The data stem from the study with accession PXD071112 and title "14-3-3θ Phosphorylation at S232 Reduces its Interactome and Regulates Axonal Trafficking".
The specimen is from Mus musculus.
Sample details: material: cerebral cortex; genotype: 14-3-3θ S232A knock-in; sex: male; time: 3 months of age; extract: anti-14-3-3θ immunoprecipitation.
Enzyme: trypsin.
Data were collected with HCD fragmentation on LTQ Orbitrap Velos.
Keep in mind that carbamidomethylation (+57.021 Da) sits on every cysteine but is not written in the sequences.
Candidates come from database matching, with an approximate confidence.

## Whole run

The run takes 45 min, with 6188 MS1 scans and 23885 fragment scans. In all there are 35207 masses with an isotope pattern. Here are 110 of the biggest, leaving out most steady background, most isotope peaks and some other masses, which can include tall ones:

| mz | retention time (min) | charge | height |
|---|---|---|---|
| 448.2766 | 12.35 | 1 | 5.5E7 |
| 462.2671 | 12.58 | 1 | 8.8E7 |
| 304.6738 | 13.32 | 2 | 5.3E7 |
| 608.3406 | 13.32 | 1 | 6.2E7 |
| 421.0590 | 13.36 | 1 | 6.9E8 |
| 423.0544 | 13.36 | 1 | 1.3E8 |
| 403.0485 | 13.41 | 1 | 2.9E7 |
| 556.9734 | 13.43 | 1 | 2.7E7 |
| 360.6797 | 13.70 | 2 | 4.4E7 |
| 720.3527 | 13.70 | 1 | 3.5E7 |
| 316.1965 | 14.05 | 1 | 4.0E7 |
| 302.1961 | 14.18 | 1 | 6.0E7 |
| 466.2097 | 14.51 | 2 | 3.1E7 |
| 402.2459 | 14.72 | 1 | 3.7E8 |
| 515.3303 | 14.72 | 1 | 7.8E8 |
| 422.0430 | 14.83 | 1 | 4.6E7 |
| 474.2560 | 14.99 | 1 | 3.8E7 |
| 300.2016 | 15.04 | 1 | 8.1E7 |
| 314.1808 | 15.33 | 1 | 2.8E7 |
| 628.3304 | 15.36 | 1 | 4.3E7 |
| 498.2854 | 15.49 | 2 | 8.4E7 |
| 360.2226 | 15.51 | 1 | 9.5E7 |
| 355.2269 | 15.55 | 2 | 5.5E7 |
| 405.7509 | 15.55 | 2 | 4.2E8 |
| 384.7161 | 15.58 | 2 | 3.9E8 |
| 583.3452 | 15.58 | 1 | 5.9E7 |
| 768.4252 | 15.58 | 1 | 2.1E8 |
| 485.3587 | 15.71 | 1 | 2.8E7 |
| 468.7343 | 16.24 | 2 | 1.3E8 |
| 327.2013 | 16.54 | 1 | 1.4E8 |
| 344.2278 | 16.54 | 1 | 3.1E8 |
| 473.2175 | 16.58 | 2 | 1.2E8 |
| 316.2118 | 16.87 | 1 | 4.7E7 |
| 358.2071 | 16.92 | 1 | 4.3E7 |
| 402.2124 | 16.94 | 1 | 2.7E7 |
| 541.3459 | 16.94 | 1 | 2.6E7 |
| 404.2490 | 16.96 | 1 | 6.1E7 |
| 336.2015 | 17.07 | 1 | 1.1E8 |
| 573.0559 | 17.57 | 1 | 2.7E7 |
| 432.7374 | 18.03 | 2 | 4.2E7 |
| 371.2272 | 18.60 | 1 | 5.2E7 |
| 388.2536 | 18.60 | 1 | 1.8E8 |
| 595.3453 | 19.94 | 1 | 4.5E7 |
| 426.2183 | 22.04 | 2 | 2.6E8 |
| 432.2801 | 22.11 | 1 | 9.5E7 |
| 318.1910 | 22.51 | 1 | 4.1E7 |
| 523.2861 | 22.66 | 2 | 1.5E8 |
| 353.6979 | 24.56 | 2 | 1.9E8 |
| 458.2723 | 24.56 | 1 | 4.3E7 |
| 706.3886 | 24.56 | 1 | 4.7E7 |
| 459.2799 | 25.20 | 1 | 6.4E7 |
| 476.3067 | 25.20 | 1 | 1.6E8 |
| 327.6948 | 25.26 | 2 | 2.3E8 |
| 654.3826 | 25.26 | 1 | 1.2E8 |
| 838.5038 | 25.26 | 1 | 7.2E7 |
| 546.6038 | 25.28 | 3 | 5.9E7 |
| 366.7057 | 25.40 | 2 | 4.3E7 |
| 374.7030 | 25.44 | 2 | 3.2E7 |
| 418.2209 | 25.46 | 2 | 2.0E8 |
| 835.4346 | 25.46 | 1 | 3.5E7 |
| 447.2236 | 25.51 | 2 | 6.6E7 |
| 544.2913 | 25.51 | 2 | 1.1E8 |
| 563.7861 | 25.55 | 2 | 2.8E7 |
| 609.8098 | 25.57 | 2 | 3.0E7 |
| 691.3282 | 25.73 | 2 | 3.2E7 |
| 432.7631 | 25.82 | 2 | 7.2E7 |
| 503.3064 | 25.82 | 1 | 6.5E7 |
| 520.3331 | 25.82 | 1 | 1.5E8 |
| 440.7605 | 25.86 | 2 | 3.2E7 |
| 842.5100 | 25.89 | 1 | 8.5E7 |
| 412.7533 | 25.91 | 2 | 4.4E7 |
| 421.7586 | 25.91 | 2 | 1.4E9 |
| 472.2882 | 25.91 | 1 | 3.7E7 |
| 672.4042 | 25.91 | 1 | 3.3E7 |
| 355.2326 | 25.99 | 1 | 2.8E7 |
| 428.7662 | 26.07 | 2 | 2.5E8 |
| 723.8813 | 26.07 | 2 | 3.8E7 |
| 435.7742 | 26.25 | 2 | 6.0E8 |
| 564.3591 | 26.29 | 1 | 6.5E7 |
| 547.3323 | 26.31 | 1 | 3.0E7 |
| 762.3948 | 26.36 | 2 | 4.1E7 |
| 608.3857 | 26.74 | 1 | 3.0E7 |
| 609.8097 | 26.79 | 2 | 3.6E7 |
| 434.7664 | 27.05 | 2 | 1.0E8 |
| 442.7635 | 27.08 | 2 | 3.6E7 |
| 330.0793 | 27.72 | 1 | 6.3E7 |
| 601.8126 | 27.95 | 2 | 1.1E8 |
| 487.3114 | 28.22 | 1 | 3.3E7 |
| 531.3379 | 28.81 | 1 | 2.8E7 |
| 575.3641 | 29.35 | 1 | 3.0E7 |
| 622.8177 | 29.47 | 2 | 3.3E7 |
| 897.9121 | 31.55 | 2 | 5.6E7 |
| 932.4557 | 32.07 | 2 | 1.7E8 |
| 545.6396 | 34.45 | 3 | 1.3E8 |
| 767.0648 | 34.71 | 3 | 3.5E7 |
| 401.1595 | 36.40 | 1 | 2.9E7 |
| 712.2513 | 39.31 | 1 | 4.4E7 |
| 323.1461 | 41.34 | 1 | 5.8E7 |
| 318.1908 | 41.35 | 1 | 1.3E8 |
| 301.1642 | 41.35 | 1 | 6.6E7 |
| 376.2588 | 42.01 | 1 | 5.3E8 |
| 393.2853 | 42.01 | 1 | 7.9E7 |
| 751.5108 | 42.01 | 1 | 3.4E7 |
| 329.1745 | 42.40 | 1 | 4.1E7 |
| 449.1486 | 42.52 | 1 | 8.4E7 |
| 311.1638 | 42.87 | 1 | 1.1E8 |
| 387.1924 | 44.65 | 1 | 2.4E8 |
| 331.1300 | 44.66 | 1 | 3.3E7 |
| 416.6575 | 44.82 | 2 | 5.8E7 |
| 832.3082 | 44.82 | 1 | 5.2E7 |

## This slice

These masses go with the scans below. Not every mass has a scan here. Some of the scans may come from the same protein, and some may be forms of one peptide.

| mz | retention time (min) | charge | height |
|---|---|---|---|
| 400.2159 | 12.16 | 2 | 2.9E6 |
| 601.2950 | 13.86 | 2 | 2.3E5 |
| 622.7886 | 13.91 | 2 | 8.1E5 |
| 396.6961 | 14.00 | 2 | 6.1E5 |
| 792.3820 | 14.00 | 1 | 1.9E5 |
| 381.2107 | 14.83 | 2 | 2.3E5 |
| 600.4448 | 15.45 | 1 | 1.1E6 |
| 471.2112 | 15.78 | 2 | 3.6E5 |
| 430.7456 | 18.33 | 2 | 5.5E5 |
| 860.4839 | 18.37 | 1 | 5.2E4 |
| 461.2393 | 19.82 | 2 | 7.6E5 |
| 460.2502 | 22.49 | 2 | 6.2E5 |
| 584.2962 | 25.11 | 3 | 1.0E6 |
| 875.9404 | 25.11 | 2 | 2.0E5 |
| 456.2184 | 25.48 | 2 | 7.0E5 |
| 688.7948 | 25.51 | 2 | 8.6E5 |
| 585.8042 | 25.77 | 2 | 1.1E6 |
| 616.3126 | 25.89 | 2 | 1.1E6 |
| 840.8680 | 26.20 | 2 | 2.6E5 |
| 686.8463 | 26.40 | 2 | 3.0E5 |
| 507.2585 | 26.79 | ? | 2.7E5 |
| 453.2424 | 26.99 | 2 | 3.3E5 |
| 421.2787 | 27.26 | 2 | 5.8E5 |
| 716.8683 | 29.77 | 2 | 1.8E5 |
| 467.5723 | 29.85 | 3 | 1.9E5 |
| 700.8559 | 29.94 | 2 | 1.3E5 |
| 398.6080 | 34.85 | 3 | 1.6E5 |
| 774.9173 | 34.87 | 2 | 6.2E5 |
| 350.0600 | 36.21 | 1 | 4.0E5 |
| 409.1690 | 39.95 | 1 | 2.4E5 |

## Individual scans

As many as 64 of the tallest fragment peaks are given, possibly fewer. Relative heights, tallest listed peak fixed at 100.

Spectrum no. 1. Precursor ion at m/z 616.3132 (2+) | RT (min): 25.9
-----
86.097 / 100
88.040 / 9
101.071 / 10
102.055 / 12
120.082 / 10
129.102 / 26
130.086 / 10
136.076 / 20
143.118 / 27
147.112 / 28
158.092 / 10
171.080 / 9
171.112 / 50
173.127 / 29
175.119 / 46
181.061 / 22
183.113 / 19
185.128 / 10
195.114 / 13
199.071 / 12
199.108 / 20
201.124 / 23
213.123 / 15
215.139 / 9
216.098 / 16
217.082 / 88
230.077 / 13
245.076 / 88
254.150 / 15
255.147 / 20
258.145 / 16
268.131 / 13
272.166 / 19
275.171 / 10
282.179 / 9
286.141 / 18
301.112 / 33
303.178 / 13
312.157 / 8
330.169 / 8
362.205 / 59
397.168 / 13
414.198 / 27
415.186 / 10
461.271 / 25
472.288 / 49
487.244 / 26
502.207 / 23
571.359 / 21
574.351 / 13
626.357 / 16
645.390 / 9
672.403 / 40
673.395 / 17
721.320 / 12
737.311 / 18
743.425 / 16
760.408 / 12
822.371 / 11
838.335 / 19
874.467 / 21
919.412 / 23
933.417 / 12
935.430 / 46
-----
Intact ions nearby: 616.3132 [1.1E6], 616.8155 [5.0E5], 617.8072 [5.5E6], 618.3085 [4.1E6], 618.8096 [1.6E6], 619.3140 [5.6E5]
Peaks accounted for: 147.112 (y1 +K), 275.171 (y2 +Q), 362.205 (y3 +S), 461.271 (y4 +V), 574.351 (y5 +L), 645.390 (y6 +A), 760.408 (y7 +D), 874.467 (y8 +N), 245.076 (b2 +DE), 129.102 (y1-H2O), 130.086 (y1-NH3), 258.145 (y2-NH3), 88.040 (a1), 217.082 (a2), 330.169 (a3), 301.112 (NDA internal), 414.198 (INDA internal), 86.097 (L/I immonium), 101.071 (Q immonium), 102.055 (E immonium)
Likeliest peptide: DEINDALVSQK
Match confidence: very strong
Other possibilities: n/a
Protein: Serine/threonine-protein kinase MARK1 (Mark1, Q8VHJ5)

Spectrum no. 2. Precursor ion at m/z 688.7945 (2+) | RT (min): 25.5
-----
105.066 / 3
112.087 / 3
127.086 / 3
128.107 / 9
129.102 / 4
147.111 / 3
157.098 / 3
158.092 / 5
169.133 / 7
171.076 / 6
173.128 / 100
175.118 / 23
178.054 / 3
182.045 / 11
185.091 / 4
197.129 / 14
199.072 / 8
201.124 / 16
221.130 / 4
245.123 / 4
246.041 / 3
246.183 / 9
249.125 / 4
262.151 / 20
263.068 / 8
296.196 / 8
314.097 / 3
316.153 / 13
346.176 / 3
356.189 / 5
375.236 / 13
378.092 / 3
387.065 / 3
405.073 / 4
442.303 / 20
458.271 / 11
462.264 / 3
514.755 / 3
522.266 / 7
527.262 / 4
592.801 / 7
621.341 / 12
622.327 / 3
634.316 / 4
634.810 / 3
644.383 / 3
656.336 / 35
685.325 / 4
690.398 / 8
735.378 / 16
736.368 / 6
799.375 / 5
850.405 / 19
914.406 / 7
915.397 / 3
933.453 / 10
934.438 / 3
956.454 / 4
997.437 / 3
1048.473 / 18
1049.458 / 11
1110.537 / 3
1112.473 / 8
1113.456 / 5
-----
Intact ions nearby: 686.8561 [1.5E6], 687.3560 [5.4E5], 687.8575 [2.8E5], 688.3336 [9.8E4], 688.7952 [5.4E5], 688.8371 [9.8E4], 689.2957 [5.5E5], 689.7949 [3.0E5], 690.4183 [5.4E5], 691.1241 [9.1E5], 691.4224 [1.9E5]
Peaks accounted for: 175.118 (y1 +R), 262.151 (y2 +S), 375.236 (y3 +L), 522.266 (y4 +M(ox)), 685.325 (y5 +Y), 799.375 (y6 +N), 914.406 (y7 +D), 201.124 (b2 +SI), 316.153 (b3 +D), 158.092 (y1-NH3), 245.123 (y2-NH3), 458.271 (y4-CH4SO), 735.378 (y6-CH4SO), 850.405 (y7-CH4SO), 997.437 (y8-CH4SO), 1112.473 (y9-CH4SO), 173.128 (a2), 112.087 (R-NH3 immonium)
Likeliest peptide: SIDM(ox)DNYM(ox)LSR
Match confidence: very strong
Other possibilities: n/a
Protein: HECT-type E3 ubiquitin transferase (Herc1, E9PZP8)

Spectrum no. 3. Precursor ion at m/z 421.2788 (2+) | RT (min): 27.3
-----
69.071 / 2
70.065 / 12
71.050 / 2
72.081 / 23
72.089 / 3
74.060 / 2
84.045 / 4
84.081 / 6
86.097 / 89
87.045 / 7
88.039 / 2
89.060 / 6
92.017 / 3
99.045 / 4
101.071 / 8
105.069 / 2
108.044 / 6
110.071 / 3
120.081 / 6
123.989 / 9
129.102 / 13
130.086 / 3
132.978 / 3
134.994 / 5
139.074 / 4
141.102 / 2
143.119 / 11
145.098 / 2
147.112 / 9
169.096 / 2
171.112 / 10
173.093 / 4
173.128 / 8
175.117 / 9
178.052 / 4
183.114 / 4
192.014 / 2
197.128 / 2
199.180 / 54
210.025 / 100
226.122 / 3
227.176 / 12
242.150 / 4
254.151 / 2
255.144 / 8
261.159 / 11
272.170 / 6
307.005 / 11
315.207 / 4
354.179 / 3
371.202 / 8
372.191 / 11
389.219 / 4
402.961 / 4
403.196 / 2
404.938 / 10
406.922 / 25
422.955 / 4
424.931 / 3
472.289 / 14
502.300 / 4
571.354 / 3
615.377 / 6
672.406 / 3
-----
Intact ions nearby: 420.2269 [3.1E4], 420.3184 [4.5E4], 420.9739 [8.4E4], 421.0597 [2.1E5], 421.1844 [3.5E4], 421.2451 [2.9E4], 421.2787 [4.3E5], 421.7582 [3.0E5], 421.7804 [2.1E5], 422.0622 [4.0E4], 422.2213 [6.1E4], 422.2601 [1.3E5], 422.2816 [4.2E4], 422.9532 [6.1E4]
Peaks accounted for: 147.112 (y1 +K), 261.159 (y2 +N), 389.219 (y3 +Q), 502.300 (y4 +L), 615.377 (y5 +L), 227.176 (b2 +LI), 129.102 (y1-H2O), 130.086 (y1-NH3), 372.191 (y3-NH3), 199.180 (a2), 84.045 (Q-NH3 immonium), 84.081 (K-NH3 immonium), 86.097 (L/I immonium), 101.071 (Q immonium)
Likeliest peptide: LILLQNK
Match confidence: strong
Other possibilities: n/a
Protein: Kinesin-like protein KIF21B (Kif21b, Q9QXL1) (or a close relative)

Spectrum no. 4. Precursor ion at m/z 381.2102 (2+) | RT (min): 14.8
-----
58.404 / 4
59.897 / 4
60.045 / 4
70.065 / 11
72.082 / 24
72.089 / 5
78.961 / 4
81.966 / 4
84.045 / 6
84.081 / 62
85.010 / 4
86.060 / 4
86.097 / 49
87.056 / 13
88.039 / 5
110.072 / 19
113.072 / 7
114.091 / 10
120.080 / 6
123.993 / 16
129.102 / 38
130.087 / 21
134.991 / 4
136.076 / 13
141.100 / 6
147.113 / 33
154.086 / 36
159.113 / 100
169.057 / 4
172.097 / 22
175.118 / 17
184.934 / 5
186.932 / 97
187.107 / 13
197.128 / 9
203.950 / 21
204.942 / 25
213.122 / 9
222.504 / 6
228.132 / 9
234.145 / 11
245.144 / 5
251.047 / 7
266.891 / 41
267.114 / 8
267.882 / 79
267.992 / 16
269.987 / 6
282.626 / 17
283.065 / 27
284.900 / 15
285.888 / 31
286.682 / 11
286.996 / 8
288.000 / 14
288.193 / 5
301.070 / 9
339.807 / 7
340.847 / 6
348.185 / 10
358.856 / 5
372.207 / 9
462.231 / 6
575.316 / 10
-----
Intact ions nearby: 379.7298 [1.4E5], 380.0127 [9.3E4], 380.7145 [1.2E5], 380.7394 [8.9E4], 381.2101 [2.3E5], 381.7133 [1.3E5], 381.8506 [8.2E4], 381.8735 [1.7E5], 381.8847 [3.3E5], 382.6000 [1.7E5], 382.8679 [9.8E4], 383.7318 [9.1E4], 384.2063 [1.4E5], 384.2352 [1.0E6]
Peaks accounted for: 147.113 (y1 +K), 234.145 (y2 +S), 348.185 (y3 +N), 462.231 (y4 +N), 575.316 (y5 +L), 187.107 (b2 +SV), 129.102 (y1-H2O), 130.087 (y1-NH3), 60.045 (a1), 159.113 (a2), 372.207 (parent-H2O++), 72.082 (V immonium), 84.081 (K-NH3 immonium), 86.097 (L/I immonium), 87.056 (N immonium)
Likeliest peptide: SVLNNSK
Match confidence: very strong
Other possibilities: n/a
Protein: Girdin (Ccdc88a, Q5SNZ0)

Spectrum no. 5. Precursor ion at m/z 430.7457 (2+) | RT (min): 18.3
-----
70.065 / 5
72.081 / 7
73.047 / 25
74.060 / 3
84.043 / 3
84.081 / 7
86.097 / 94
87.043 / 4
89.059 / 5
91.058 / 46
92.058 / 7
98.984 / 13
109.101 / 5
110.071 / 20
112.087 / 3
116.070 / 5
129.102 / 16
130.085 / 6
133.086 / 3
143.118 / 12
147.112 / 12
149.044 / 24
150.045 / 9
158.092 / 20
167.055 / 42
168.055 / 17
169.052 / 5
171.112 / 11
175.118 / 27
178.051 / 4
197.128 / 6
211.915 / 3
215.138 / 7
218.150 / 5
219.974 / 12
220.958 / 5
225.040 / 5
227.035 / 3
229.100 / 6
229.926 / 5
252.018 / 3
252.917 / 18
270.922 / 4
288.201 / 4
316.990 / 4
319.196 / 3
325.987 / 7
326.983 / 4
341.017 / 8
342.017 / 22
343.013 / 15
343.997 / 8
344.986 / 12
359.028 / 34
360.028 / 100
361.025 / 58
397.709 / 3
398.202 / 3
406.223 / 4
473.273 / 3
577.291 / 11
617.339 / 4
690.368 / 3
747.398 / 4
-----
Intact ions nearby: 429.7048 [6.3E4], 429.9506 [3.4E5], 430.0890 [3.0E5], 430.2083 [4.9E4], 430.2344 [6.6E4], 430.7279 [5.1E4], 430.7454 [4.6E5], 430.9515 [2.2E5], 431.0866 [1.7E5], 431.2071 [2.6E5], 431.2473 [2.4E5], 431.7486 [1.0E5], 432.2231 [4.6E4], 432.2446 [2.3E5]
Peaks accounted for: 147.112 (y1 +K), 218.150 (y2 +A), 319.196 (y3 +T), 406.223 (y4 +S), 577.291 (y6 +GN), 690.368 (y7 +L), 747.398 (y8 +G), 171.112 (b2 +LG), 129.102 (y1-H2O), 130.085 (y1-NH3), 143.118 (a2), 74.060 (T immonium), 84.081 (K-NH3 immonium), 86.097 (L/I immonium)
Likeliest peptide: LGLGNSTAK
Match confidence: very strong
Other possibilities: n/a
Protein: HECT-type E3 ubiquitin transferase (Herc1, E9PZP8)

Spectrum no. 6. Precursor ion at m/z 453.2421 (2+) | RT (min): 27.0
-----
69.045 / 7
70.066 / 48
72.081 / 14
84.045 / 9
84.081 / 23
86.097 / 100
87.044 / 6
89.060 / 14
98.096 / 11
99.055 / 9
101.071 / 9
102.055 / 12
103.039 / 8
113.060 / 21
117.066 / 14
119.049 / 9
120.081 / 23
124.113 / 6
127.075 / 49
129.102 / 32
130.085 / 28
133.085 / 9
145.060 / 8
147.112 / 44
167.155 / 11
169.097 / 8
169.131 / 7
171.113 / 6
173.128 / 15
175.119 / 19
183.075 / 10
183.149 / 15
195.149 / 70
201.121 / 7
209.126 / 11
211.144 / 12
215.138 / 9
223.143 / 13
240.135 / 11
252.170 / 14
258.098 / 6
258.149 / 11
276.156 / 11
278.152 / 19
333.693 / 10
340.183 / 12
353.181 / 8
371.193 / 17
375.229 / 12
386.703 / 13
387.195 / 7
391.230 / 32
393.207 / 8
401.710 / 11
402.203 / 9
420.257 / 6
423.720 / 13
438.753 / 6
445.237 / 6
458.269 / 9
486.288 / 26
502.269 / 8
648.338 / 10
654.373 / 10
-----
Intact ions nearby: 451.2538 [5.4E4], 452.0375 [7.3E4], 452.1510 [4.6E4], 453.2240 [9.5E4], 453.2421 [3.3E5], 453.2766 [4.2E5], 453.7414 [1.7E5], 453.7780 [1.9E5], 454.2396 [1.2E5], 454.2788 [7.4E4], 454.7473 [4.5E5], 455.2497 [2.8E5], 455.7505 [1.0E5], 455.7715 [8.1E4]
Peaks accounted for: 147.112 (y1 +K), 278.152 (y2 +M), 391.230 (y3 +I), 648.338 (y5 +EQ), 145.060 (b2 +GS), 258.149 (b3 +L), 129.102 (y1-H2O), 130.085 (y1-NH3), 502.269 (y4-NH3), 240.135 (b3-H2O), 117.066 (a2), 353.181 (LEQ-H2O internal), 371.193 (LEQ internal), 84.045 (E-H2O immonium), 84.081 (K-NH3 immonium), 86.097 (L/I immonium), 101.071 (Q immonium), 102.055 (E immonium)
Likeliest peptide: GSLEQIMK
Match confidence: very strong
Other possibilities: n/a
Protein: Serine/threonine-protein kinase MARK1 (Mark1, Q8VHJ5)

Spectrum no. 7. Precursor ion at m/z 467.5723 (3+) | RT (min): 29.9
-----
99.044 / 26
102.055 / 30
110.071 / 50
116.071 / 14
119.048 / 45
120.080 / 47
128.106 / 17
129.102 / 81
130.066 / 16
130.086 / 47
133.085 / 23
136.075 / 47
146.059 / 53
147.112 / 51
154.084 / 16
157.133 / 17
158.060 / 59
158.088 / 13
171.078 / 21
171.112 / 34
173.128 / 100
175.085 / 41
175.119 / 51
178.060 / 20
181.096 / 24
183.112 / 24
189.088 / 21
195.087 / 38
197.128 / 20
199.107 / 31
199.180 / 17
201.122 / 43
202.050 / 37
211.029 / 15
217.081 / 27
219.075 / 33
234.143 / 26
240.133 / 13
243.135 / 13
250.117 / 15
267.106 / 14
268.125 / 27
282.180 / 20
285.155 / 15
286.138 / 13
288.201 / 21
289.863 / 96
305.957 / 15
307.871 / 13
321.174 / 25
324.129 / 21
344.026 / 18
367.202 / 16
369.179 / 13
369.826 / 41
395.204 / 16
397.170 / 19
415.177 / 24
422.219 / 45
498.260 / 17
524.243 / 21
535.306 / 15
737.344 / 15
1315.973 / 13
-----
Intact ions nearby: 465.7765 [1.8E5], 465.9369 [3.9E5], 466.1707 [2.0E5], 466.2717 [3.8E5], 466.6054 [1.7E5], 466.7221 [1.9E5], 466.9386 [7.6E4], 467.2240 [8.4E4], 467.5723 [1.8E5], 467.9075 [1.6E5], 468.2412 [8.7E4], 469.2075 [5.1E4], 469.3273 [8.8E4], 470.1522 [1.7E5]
Peaks accounted for: 147.112 (y1 +K), 234.143 (y2 +S), 321.174 (y3 +S), 422.219 (y4 +T), 535.306 (y5 +L), 201.122 (b2 +SL), 395.204 (b4 +GH), 524.243 (b5 +E), 737.344 (b7 +VN), 369.179 (b7++), 129.102 (y1-H2O), 130.086 (y1-NH3), 183.112 (b2-H2O), 240.133 (b3-H2O), 173.128 (a2), 324.129 (GHE internal), 102.055 (E immonium), 110.071 (H immonium)
Likeliest peptide: SLGHEVNELTSSK
Match confidence: very strong
Other possibilities: n/a
Protein: Girdin (Ccdc88a, Q5SNZ0)

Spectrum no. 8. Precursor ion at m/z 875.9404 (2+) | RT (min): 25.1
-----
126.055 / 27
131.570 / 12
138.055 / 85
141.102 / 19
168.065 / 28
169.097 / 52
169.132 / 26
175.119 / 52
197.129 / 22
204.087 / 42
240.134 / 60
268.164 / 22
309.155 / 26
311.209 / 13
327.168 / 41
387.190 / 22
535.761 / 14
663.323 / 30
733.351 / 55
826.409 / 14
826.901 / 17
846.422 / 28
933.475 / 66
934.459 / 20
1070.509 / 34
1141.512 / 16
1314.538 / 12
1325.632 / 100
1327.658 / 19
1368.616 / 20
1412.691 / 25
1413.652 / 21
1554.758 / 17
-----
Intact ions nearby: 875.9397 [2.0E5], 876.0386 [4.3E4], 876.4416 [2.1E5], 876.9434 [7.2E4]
Peaks accounted for: 175.119 (y1 +R), 733.351 (y7), 846.422 (y8 +I), 933.475 (y9 +S), 1070.509 (y10 +H), 535.761 (y10++), 1325.632 (y13 +PSA), 663.323 (y13++), 1412.691 (y14 +S), 1554.758 (y16 +AA), 826.409 (y17++ +P), 197.129 (b2 +VP), 268.164 (b3 +A), 169.132 (a2), 141.102 (PA-CO internal), 169.097 (PA internal), 240.134 (PAA internal), 327.168 (PAAS internal)
Likeliest peptide: VPAASPSAHSISASTPDR
Match confidence: very strong
Other possibilities: n/a
Protein: Serine/threonine-protein kinase MARK1 (Mark1, Q8VHJ5)

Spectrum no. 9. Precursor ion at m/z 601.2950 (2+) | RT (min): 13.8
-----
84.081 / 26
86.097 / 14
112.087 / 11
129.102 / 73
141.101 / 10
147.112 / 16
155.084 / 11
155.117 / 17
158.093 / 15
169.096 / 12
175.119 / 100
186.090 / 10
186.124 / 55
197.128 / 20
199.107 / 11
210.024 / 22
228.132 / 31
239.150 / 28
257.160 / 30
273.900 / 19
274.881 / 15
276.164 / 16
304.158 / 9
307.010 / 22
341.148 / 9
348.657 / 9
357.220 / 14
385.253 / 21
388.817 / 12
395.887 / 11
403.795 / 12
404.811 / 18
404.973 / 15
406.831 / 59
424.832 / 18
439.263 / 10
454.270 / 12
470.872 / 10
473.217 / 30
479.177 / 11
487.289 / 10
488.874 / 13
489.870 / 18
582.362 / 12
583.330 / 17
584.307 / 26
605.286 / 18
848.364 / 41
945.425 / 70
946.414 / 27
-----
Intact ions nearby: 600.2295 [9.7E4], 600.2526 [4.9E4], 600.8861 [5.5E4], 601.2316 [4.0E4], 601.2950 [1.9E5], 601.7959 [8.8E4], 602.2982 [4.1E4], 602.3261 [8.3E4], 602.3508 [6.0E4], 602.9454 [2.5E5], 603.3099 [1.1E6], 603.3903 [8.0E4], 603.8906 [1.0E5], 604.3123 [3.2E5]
Peaks accounted for: 175.119 (y1 +R), 304.158 (y2 +E), 605.286 (y5 +ATE), 848.364 (y8 +GGE), 945.425 (y9 +P), 473.217 (y9++), 186.124 (b2 +GK), 257.160 (b3 +A), 158.093 (y1-NH3), 169.096 (b2-NH3), 239.150 (b3-H2O), 84.081 (K-NH3 immonium), 112.087 (R-NH3 immonium)
Likeliest peptide: GKAPGGEATEER
Match confidence: very strong
Other possibilities: n/a
Protein: Isoform 2 of 1-phosphatidylinositol 4,5-bisphosphate phosphodiesterase eta-2 (Plch2, A2AP18-2) (or a close relative)

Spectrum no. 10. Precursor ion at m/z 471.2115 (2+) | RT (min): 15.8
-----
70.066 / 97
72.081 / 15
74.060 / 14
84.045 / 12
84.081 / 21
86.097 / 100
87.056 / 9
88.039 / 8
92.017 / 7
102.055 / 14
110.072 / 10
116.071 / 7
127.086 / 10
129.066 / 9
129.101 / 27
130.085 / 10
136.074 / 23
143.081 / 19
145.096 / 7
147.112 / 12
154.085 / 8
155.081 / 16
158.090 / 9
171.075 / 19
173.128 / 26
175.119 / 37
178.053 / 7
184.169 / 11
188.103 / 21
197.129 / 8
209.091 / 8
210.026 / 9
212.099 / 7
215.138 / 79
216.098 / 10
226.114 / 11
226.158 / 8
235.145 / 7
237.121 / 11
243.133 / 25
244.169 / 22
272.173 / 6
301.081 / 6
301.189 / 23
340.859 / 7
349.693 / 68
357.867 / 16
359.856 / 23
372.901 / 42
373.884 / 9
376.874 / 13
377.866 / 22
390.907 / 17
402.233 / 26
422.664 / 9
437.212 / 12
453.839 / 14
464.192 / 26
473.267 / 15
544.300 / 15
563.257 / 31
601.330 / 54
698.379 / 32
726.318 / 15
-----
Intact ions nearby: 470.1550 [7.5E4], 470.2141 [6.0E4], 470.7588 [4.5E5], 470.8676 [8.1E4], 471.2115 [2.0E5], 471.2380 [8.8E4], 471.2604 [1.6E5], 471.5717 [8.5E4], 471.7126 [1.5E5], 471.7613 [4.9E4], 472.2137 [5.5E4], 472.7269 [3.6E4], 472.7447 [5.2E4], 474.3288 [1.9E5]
Peaks accounted for: 175.119 (y1 +R), 464.192 (y3 +CE), 563.257 (y4 +V), 726.318 (y5 +Y), 216.098 (b2 +NT), 158.090 (y1-NH3), 87.056 (a1), 188.103 (a2), 72.081 (V immonium), 74.060 (T immonium), 84.045 (E-H2O immonium), 102.055 (E immonium), 136.074 (Y immonium)
Likeliest peptide: NTYVCER
Match confidence: weak
Other possibilities: n/a
Protein: Serine/threonine-protein kinase MARK1 (Mark1, Q8VHJ5), if the peptide is right

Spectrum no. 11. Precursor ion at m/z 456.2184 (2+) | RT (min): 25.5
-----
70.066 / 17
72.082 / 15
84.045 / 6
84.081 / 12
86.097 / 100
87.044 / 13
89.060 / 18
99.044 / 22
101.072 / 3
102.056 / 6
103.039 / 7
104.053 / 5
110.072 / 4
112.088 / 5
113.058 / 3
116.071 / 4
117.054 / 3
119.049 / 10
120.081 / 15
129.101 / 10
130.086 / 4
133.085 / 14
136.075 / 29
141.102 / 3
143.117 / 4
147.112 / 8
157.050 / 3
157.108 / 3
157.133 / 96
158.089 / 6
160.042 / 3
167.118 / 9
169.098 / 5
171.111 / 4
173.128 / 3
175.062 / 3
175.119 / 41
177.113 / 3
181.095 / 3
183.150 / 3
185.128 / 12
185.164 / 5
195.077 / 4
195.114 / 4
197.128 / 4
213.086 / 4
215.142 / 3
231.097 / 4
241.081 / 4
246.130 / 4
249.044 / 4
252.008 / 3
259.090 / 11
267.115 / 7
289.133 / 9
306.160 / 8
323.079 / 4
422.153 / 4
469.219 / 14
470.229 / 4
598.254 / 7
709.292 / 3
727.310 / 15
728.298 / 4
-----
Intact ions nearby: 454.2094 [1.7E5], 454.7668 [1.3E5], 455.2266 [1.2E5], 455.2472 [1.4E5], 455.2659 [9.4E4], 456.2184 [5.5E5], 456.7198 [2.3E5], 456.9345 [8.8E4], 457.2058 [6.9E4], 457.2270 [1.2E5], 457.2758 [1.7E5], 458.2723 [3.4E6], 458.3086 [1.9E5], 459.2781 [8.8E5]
Peaks accounted for: 175.119 (y1 +R), 306.160 (y2 +M), 469.219 (y3 +Y), 598.254 (y4 +E), 727.310 (y5 +E), 185.128 (b2 +AI), 157.108 (y1-H2O), 289.133 (y2-NH3), 709.292 (y5-H2O), 167.118 (b2-H2O), 157.133 (a2), 231.097 (EE-CO internal), 241.081 (EE-H2O internal), 259.090 (EE internal), 422.153 (EEY internal), 84.045 (E-H2O immonium), 86.097 (L/I immonium), 102.056 (E immonium), 104.053 (M immonium), 112.088 (R-NH3 immonium), 136.075 (Y immonium)
Likeliest peptide: AIEEYMR
Match confidence: very strong
Other possibilities: n/a
Protein: Ras/Rap GTPase-activating protein SynGAP (Syngap1, F6SEU4)

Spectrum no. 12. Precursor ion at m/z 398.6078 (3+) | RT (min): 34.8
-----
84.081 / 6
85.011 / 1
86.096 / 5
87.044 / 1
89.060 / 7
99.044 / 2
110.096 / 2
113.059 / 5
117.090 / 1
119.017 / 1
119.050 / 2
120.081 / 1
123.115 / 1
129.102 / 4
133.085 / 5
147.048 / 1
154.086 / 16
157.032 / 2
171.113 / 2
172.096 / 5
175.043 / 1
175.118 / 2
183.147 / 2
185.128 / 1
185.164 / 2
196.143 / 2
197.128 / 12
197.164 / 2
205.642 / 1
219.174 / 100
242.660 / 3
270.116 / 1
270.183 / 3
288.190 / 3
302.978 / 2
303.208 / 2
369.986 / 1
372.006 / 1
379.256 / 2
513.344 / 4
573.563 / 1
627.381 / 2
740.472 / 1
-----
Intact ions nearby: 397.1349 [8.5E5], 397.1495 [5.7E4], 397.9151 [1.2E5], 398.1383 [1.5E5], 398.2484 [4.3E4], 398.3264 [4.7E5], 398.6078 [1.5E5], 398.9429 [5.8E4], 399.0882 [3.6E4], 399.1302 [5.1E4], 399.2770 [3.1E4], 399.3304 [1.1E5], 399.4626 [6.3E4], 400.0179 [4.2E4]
Peaks accounted for: 175.118 (y1 +R), 303.208 (y2 +K), 513.344 (y4 +PI), 627.381 (y5 +N), 740.472 (y6 +L), 86.096 (L/I immonium)
Likeliest peptide: KLLVLNPIKR
Match confidence: strong
Other possibilities: n/a
Protein: Serine/threonine-protein kinase MARK1 (Mark1, Q8VHJ5)

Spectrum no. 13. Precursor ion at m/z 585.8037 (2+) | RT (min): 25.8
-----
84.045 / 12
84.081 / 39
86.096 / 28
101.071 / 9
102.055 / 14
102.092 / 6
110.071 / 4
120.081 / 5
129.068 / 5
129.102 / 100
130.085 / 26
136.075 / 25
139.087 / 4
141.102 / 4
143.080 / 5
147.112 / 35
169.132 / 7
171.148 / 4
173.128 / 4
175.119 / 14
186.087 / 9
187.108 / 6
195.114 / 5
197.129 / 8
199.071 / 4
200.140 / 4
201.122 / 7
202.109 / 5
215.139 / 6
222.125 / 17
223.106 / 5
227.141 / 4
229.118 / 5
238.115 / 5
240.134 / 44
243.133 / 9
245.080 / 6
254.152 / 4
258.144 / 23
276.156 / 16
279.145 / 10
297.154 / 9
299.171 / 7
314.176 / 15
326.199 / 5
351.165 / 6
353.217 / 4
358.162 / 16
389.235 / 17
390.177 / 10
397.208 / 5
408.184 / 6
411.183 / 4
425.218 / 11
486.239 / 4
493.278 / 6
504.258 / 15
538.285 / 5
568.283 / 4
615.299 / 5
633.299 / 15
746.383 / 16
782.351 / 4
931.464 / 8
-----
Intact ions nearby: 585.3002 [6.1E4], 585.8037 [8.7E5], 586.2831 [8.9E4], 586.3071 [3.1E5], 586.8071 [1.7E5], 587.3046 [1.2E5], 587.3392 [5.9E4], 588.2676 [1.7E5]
Peaks accounted for: 147.112 (y1 +K), 276.156 (y2 +E), 389.235 (y3 +L), 504.258 (y4 +D), 633.299 (y5 +E), 746.383 (y6 +L), 931.464 (y8 +GQ), 240.134 (b2 +(pyro)-QK), 297.154 (b3 +G), 425.218 (b4 +Q), 538.285 (b5 +L), 782.351 (b7 +ED), 129.102 (y1-H2O), 130.085 (y1-NH3), 258.144 (y2-H2O), 615.299 (y5-H2O), 222.125 (b2-H2O), 223.106 (b2-NH3), 279.145 (b3-H2O), 408.184 (b4-NH3), 84.045 (a1), 186.087 (GQ internal), 201.122 (DL-CO internal), 215.139 (LE-CO internal), 229.118 (DL internal), 243.133 (LE internal), 299.171 (GQL internal), 84.081 (K-NH3 immonium), 86.096 (L/I immonium), 101.071 (Q immonium), 102.055 (E immonium)
Likeliest peptide: (pyro)-QKGQLEDLEK
Match confidence: very strong
Other possibilities: n/a
Protein: Girdin (Ccdc88a, Q5SNZ0)

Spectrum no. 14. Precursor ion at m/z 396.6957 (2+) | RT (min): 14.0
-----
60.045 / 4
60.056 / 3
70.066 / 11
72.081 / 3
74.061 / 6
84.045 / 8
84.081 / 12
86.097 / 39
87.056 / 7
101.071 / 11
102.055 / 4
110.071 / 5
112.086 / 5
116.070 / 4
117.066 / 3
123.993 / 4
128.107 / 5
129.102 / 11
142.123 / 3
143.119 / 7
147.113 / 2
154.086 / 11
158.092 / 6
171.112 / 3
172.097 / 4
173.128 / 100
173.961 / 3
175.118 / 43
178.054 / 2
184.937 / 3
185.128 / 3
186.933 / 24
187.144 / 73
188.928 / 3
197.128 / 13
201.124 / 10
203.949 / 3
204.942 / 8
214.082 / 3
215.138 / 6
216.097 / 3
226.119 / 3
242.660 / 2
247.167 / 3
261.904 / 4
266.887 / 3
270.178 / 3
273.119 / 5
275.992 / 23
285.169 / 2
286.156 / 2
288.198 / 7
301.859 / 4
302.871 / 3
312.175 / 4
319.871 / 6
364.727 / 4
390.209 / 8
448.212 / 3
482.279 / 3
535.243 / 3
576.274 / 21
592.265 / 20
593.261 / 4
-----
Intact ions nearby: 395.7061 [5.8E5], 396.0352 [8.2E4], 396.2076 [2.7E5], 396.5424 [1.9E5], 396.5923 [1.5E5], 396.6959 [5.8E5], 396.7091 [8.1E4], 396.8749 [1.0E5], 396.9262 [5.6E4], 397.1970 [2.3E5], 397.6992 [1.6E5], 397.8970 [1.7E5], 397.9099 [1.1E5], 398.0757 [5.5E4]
Peaks accounted for: 175.118 (y1 +R), 448.212 (y4 +SAD), 535.243 (y5 +S), 592.265 (y6 +G), 201.124 (b2 +SL), 158.092 (y1-NH3), 273.119 (y2-NH3), 216.097 (y4-NH3++), 60.045 (a1), 173.128 (a2), 86.097 (L/I immonium), 112.086 (R-NH3 immonium)
Likeliest peptide: SLGSSADR
Match confidence: strong
Other possibilities: n/a
Protein: HECT-type E3 ubiquitin transferase (Herc1, E9PZP8)

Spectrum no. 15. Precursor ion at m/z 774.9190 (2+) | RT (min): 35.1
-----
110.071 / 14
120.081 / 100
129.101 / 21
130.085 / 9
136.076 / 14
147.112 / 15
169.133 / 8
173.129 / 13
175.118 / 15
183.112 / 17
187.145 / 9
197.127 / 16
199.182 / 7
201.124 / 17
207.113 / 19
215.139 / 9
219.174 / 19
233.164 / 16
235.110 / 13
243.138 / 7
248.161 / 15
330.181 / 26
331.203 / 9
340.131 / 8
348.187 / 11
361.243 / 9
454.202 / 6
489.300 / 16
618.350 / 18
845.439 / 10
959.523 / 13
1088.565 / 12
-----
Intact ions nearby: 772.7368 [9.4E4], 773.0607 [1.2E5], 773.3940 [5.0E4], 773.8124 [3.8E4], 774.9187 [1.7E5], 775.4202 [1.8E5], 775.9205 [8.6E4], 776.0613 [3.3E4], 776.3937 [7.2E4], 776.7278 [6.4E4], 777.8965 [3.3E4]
Peaks accounted for: 147.112 (y1 +K), 248.161 (y2 +T), 361.243 (y3 +L), 489.300 (y4 +Q), 618.350 (y5 +E), 959.523 (y8 +NNL), 1088.565 (y9 +E), 201.124 (b2 +IS), 348.187 (b3 +F), 129.101 (y1-H2O), 130.085 (y1-NH3), 183.112 (b2-H2O), 330.181 (b3-H2O), 173.129 (a2), 187.145 (LT-CO internal), 207.113 (SF-CO internal), 215.139 (LT internal), 235.110 (SF internal), 120.081 (F immonium)
Likeliest peptide: ISFLENNLEQLTK
Match confidence: very strong
Other possibilities: n/a
Protein: Kinesin heavy chain isoform 5C (Kif5c, P28738) (or a close relative)

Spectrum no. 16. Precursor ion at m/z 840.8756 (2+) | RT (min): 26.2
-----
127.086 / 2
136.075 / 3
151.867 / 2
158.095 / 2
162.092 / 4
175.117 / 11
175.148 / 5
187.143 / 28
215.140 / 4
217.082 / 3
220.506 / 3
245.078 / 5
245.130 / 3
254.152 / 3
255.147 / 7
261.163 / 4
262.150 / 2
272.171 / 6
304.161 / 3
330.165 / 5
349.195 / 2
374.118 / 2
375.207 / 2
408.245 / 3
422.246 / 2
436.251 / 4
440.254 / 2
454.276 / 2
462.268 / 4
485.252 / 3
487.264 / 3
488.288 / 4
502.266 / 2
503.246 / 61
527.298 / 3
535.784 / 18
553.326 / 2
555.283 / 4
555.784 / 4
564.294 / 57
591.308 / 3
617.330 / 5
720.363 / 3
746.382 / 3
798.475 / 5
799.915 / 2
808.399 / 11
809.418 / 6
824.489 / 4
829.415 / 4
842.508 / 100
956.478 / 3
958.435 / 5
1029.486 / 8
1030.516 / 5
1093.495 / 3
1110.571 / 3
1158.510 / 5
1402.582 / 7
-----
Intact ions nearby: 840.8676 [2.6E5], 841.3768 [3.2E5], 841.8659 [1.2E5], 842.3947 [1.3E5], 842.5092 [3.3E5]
Peaks accounted for: 175.117 (y1 +R), 304.161 (y2 +E), 375.207 (y3 +A), 488.288 (y4 +L), 617.330 (y5 +E), 746.382 (y6 +E), 1093.495 (y9 +AEM(ox)), 215.140 (b2 +TI), 330.165 (b3 +D), 158.095 (y1-NH3), 829.415 (y7-CH4SO), 1029.486 (y9-CH4SO), 187.143 (a2)
Likeliest peptide: TIDEEAEM(ox)EELAER
Match confidence: moderate
Other possibilities: n/a
Protein: HECT-type E3 ubiquitin transferase (Herc1, E9PZP8), if the peptide is right

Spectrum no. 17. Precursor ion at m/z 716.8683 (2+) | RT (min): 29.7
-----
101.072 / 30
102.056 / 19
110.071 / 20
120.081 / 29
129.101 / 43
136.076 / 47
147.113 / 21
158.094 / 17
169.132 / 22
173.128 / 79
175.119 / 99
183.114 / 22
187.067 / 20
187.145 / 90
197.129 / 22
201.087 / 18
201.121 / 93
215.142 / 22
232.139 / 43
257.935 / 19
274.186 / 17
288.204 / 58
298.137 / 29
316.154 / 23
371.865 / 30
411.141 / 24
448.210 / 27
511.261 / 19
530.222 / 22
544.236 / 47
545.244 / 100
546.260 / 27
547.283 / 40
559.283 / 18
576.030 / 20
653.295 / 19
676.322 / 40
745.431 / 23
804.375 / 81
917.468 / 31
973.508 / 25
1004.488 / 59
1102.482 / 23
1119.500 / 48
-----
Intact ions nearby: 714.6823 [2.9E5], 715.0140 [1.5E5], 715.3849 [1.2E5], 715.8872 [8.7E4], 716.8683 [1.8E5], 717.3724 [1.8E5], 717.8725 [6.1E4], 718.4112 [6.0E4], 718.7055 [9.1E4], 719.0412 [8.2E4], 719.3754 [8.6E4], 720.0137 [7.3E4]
Peaks accounted for: 175.119 (y1 +R), 232.139 (y2 +G), 448.210 (y4 +SE), 547.283 (y5 +V), 676.322 (y6 +E), 804.375 (y7 +Q), 917.468 (y8 +I), 1004.488 (y9 +S), 1119.500 (y10 +D), 201.121 (b2 +IS), 158.094 (y1-NH3), 1102.482 (y10-NH3), 183.114 (b2-H2O), 173.128 (a2), 101.072 (Q immonium)
Likeliest peptide: ISIDSIQEVSEGR
Match confidence: very strong
Other possibilities: n/a
Protein: Isoform 2 of 1-phosphatidylinositol 4,5-bisphosphate phosphodiesterase eta-2 (Plch2, A2AP18-2) (or a close relative)

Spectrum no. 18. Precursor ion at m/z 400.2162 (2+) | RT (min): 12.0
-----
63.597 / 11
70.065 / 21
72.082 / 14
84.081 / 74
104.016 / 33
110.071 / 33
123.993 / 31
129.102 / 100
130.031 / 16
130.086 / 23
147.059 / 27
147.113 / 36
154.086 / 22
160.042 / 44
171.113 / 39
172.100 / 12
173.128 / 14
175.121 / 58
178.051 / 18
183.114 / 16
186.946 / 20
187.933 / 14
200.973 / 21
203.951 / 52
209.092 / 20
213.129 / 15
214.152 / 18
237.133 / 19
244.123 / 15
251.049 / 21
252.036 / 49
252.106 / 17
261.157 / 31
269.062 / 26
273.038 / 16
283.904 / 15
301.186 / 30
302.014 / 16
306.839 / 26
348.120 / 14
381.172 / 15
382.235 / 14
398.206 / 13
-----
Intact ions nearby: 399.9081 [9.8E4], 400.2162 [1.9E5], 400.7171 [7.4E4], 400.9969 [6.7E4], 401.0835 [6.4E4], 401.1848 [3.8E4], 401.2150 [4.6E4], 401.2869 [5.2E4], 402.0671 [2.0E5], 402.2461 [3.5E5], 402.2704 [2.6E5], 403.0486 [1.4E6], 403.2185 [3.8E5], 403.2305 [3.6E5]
Peaks accounted for: no ion series assigned
Likeliest peptide: unidentified

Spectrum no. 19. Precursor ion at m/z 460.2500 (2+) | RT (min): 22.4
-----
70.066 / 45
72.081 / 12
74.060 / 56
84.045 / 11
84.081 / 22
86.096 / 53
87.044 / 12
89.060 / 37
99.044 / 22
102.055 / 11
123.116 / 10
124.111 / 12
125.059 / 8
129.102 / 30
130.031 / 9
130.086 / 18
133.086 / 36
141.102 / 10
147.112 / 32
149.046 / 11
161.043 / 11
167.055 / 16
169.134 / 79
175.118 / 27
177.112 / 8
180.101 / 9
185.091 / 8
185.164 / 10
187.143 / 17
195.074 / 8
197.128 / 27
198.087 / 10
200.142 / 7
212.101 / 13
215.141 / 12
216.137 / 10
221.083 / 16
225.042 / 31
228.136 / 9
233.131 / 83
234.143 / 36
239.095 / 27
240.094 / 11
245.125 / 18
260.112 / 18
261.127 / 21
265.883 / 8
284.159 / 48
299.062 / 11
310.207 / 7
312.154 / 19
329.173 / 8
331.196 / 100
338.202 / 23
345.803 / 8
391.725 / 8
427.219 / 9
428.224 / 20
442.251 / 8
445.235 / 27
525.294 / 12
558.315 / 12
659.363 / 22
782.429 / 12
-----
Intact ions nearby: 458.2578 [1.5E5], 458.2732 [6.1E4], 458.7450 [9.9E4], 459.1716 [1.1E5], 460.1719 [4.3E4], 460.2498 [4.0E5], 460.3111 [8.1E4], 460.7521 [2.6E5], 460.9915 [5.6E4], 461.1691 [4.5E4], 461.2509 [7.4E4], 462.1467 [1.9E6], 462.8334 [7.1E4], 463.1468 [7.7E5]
Peaks accounted for: 147.112 (y1 +K), 234.143 (y2 +S), 331.196 (y3 +P), 445.235 (y4 +N), 558.315 (y5 +I), 659.363 (y6 +T), 261.127 (b2 +M(ox)L), 129.102 (y1-H2O), 130.086 (y1-NH3), 216.137 (y2-H2O), 427.219 (y4-H2O), 197.128 (b2-CH4SO), 233.131 (a2), 70.066 (P immonium), 74.060 (T immonium), 84.081 (K-NH3 immonium), 86.096 (L/I immonium)
Likeliest peptide: M(ox)LTINPSK
Match confidence: very strong
Other possibilities: n/a
Protein: Calcium/calmodulin-dependent protein kinase type II subunit alpha (Camk2a, P11798)

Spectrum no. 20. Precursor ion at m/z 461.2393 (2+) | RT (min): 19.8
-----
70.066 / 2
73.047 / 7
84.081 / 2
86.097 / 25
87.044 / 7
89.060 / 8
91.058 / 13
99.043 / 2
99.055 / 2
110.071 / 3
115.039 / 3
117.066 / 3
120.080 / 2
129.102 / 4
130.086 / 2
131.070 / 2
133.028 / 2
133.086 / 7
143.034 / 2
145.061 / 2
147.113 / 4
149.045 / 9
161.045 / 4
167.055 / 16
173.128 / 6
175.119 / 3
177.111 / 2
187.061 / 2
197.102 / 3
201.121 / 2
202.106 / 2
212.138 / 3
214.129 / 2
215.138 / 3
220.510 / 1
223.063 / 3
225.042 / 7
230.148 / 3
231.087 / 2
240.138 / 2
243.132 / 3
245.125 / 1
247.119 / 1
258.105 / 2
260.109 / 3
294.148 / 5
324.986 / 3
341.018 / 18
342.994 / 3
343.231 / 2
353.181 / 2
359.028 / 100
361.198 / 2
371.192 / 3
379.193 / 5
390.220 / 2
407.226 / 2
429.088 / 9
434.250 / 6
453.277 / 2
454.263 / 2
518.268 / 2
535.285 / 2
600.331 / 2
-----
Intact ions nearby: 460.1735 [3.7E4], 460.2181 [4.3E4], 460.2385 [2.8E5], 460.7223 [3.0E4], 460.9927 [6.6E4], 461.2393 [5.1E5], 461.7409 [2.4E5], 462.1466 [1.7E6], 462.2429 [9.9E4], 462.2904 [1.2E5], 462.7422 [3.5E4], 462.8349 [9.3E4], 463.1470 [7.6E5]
Relative to scan 6, the neutral mass is about 15.99 Da heavier. Recurring here: that scan's b2 and y1. Shifted by that mass: scan 6's y2 to 294.148, y3 to 407.226.
Peaks accounted for: 147.113 (y1 +K), 294.148 (y2 +M(ox)), 407.226 (y3 +I), 535.285 (y4 +Q), 145.061 (b2 +GS), 129.102 (y1-H2O), 130.086 (y1-NH3), 343.231 (y3-CH4SO), 518.268 (y4-NH3), 600.331 (y5-CH4SO), 240.138 (b3-H2O), 117.066 (a2), 230.148 (a3), 84.081 (K-NH3 immonium), 86.097 (L/I immonium)
Likeliest peptide: GSLEQIM(ox)K
Match confidence: strong
Other possibilities: n/a
Protein: Serine/threonine-protein kinase MARK1 (Mark1, Q8VHJ5)

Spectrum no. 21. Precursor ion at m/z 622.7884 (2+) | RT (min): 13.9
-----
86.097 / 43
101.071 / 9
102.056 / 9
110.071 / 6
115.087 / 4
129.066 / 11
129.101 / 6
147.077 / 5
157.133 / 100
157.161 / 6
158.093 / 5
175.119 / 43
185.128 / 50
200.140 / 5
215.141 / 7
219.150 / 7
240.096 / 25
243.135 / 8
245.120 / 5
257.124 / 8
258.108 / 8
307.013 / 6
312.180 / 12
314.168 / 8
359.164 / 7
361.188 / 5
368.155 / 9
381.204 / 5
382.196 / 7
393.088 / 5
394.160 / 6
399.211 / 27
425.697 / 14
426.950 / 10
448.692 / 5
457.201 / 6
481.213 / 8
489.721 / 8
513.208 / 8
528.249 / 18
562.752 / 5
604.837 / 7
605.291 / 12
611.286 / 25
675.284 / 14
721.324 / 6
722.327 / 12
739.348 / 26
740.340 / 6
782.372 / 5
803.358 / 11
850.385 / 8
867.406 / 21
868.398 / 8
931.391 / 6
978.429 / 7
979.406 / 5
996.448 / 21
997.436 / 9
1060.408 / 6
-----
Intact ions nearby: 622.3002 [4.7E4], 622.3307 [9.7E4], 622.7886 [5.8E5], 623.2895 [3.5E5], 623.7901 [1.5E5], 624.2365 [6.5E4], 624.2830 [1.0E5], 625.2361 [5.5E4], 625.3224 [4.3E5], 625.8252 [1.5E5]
Peaks accounted for: 175.119 (y1 +R), 312.180 (y2 +H), 399.211 (y3 +S), 528.249 (y4 +E), 675.284 (y5 +M(ox)), 803.358 (y6 +Q), 931.391 (y7 +Q), 185.128 (b2 +AL), 314.168 (b3 +E), 158.093 (y1-NH3), 381.204 (y3-H2O), 611.286 (y5-CH4SO), 739.348 (y6-CH4SO), 867.406 (y7-CH4SO), 457.201 (y7-H2O++), 996.448 (y8-CH4SO), 782.372 (b7-CH4SO), 157.133 (a2), 215.141 (LE-CO internal), 240.096 (EQ-H2O internal), 243.135 (LE internal), 257.124 (QQ internal), 258.108 (EQ internal), 86.097 (L/I immonium), 101.071 (Q immonium), 102.056 (E immonium), 110.071 (H immonium)
Likeliest peptide: ALEQQM(ox)ESHR
Match confidence: very strong
Other possibilities: n/a
Protein: Kinesin heavy chain isoform 5C (Kif5c, P28738)

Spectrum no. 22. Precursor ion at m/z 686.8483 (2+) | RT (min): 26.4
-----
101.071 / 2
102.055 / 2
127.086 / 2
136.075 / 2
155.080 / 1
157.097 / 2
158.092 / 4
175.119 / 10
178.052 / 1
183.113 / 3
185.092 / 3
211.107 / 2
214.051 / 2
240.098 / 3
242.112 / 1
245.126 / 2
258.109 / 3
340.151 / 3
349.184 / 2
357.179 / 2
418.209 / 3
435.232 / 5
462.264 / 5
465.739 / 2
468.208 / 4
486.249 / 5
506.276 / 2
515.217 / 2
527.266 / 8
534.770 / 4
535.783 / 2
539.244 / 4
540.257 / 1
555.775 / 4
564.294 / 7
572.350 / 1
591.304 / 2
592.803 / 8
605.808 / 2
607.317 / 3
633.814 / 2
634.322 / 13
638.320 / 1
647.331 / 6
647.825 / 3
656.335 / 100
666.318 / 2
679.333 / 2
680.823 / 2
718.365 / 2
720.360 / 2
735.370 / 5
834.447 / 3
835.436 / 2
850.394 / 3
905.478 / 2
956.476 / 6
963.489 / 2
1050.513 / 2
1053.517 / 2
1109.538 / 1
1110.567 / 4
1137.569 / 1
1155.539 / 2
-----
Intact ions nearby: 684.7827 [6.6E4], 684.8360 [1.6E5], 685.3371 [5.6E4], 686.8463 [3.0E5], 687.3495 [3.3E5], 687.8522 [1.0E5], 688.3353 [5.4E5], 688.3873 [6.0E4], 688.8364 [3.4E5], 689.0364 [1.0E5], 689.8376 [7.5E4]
Peaks accounted for: 175.119 (y1 +R), 435.232 (y3 +PY), 506.276 (y4 +A), 607.317 (y5 +T), 735.370 (y6 +Q), 834.447 (y7 +V), 905.478 (y8 +A), 211.107 (b2 +(pyro)-QV), 340.151 (b3 +E), 468.208 (b4 +Q), 539.244 (b5 +A), 638.320 (b6 +V), 158.092 (y1-NH3), 418.209 (y3-NH3), 718.365 (y6-NH3), 850.394 (b8-NH3), 183.113 (a2), 101.071 (Q immonium), 102.055 (E immonium), 136.075 (Y immonium)
Likeliest peptide: (pyro)-QVEQAVQTAPYR
Match confidence: very strong
Other possibilities: n/a
Protein: Protein bassoon (Bsn, O88737)

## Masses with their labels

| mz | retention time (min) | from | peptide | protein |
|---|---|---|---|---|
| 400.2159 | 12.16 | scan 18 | not assigned | - |
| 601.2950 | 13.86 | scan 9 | GKAPGGEATEER | Plch2 (or a close relative) |
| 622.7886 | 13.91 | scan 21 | ALEQQM(ox)ESHR | Kif5c |
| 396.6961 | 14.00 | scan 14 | SLGSSADR | Herc1 |
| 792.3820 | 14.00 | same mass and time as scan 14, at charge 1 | SLGSSADR | Herc1 |
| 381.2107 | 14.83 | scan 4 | SVLNNSK | Ccdc88a |
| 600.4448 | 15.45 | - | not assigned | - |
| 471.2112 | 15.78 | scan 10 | NTYVCER (uncertain) | Mark1, if the peptide is right |
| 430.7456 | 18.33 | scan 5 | LGLGNSTAK | Herc1 |
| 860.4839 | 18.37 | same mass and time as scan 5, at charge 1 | LGLGNSTAK | Herc1 |
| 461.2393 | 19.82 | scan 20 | GSLEQIM(ox)K | Mark1 |
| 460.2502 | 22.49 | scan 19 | M(ox)LTINPSK | Camk2a |
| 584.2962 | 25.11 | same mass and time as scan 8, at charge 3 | VPAASPSAHSISASTPDR | Mark1 |
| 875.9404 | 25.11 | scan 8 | VPAASPSAHSISASTPDR | Mark1 |
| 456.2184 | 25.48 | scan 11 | AIEEYMR | Syngap1 |
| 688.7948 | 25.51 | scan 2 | SIDM(ox)DNYM(ox)LSR | Herc1 |
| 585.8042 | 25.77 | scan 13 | (pyro)-QKGQLEDLEK | Ccdc88a |
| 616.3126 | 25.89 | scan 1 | DEINDALVSQK | Mark1 |
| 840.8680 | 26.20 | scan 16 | TIDEEAEM(ox)EELAER (uncertain) | Herc1, if the peptide is right |
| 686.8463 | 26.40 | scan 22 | (pyro)-QVEQAVQTAPYR | Bsn |
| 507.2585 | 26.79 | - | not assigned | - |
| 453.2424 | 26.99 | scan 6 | GSLEQIMK | Mark1 |
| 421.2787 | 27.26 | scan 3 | LILLQNK | Kif21b (or a close relative) |
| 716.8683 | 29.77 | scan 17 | ISIDSIQEVSEGR | Plch2 (or a close relative) |
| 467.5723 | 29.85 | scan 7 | SLGHEVNELTSSK | Ccdc88a |
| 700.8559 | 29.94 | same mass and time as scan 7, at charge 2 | SLGHEVNELTSSK | Ccdc88a |
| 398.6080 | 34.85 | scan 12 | KLLVLNPIKR | Mark1 |
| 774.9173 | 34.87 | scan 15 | ISFLENNLEQLTK | Kif5c (or a close relative) |
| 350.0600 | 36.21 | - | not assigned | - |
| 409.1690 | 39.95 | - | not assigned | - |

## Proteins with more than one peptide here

- Scans 1, 6, 8, 12 and 20: 4 peptides of Serine/threonine-protein kinase MARK1 (Mark1, Q8VHJ5). These scans cover residues 290-307, 347-357 and 584-601 of its 795 residues. Scan 10 may belong here too.
- Scans 2, 5 and 14: 3 peptides of HECT-type E3 ubiquitin transferase (Herc1, E9PZP8). These scans cover residues 309-316, 4217-4225 and 4837-4847 of its 4859 residues. Scan 16 may belong here too.
- Scans 4, 7 and 13: 3 peptides of Girdin (Ccdc88a, Q5SNZ0). These scans cover residues 449-461, 1208-1217 and 1273-1279 of its 1873 residues.
- Scans 9 and 17: 2 peptides of Isoform 2 of 1-phosphatidylinositol 4,5-bisphosphate phosphodiesterase eta-2 (Plch2, A2AP18-2). These scans cover residues 165-177 and 1068-1079 of its 1238 residues. Each could also come from a close relative.
- Scans 15 and 21: 2 peptides of Kinesin heavy chain isoform 5C (Kif5c, P28738). These scans cover residues 701-710 and 833-845 of its 956 residues. 1 of the peptides could also come from a close relative.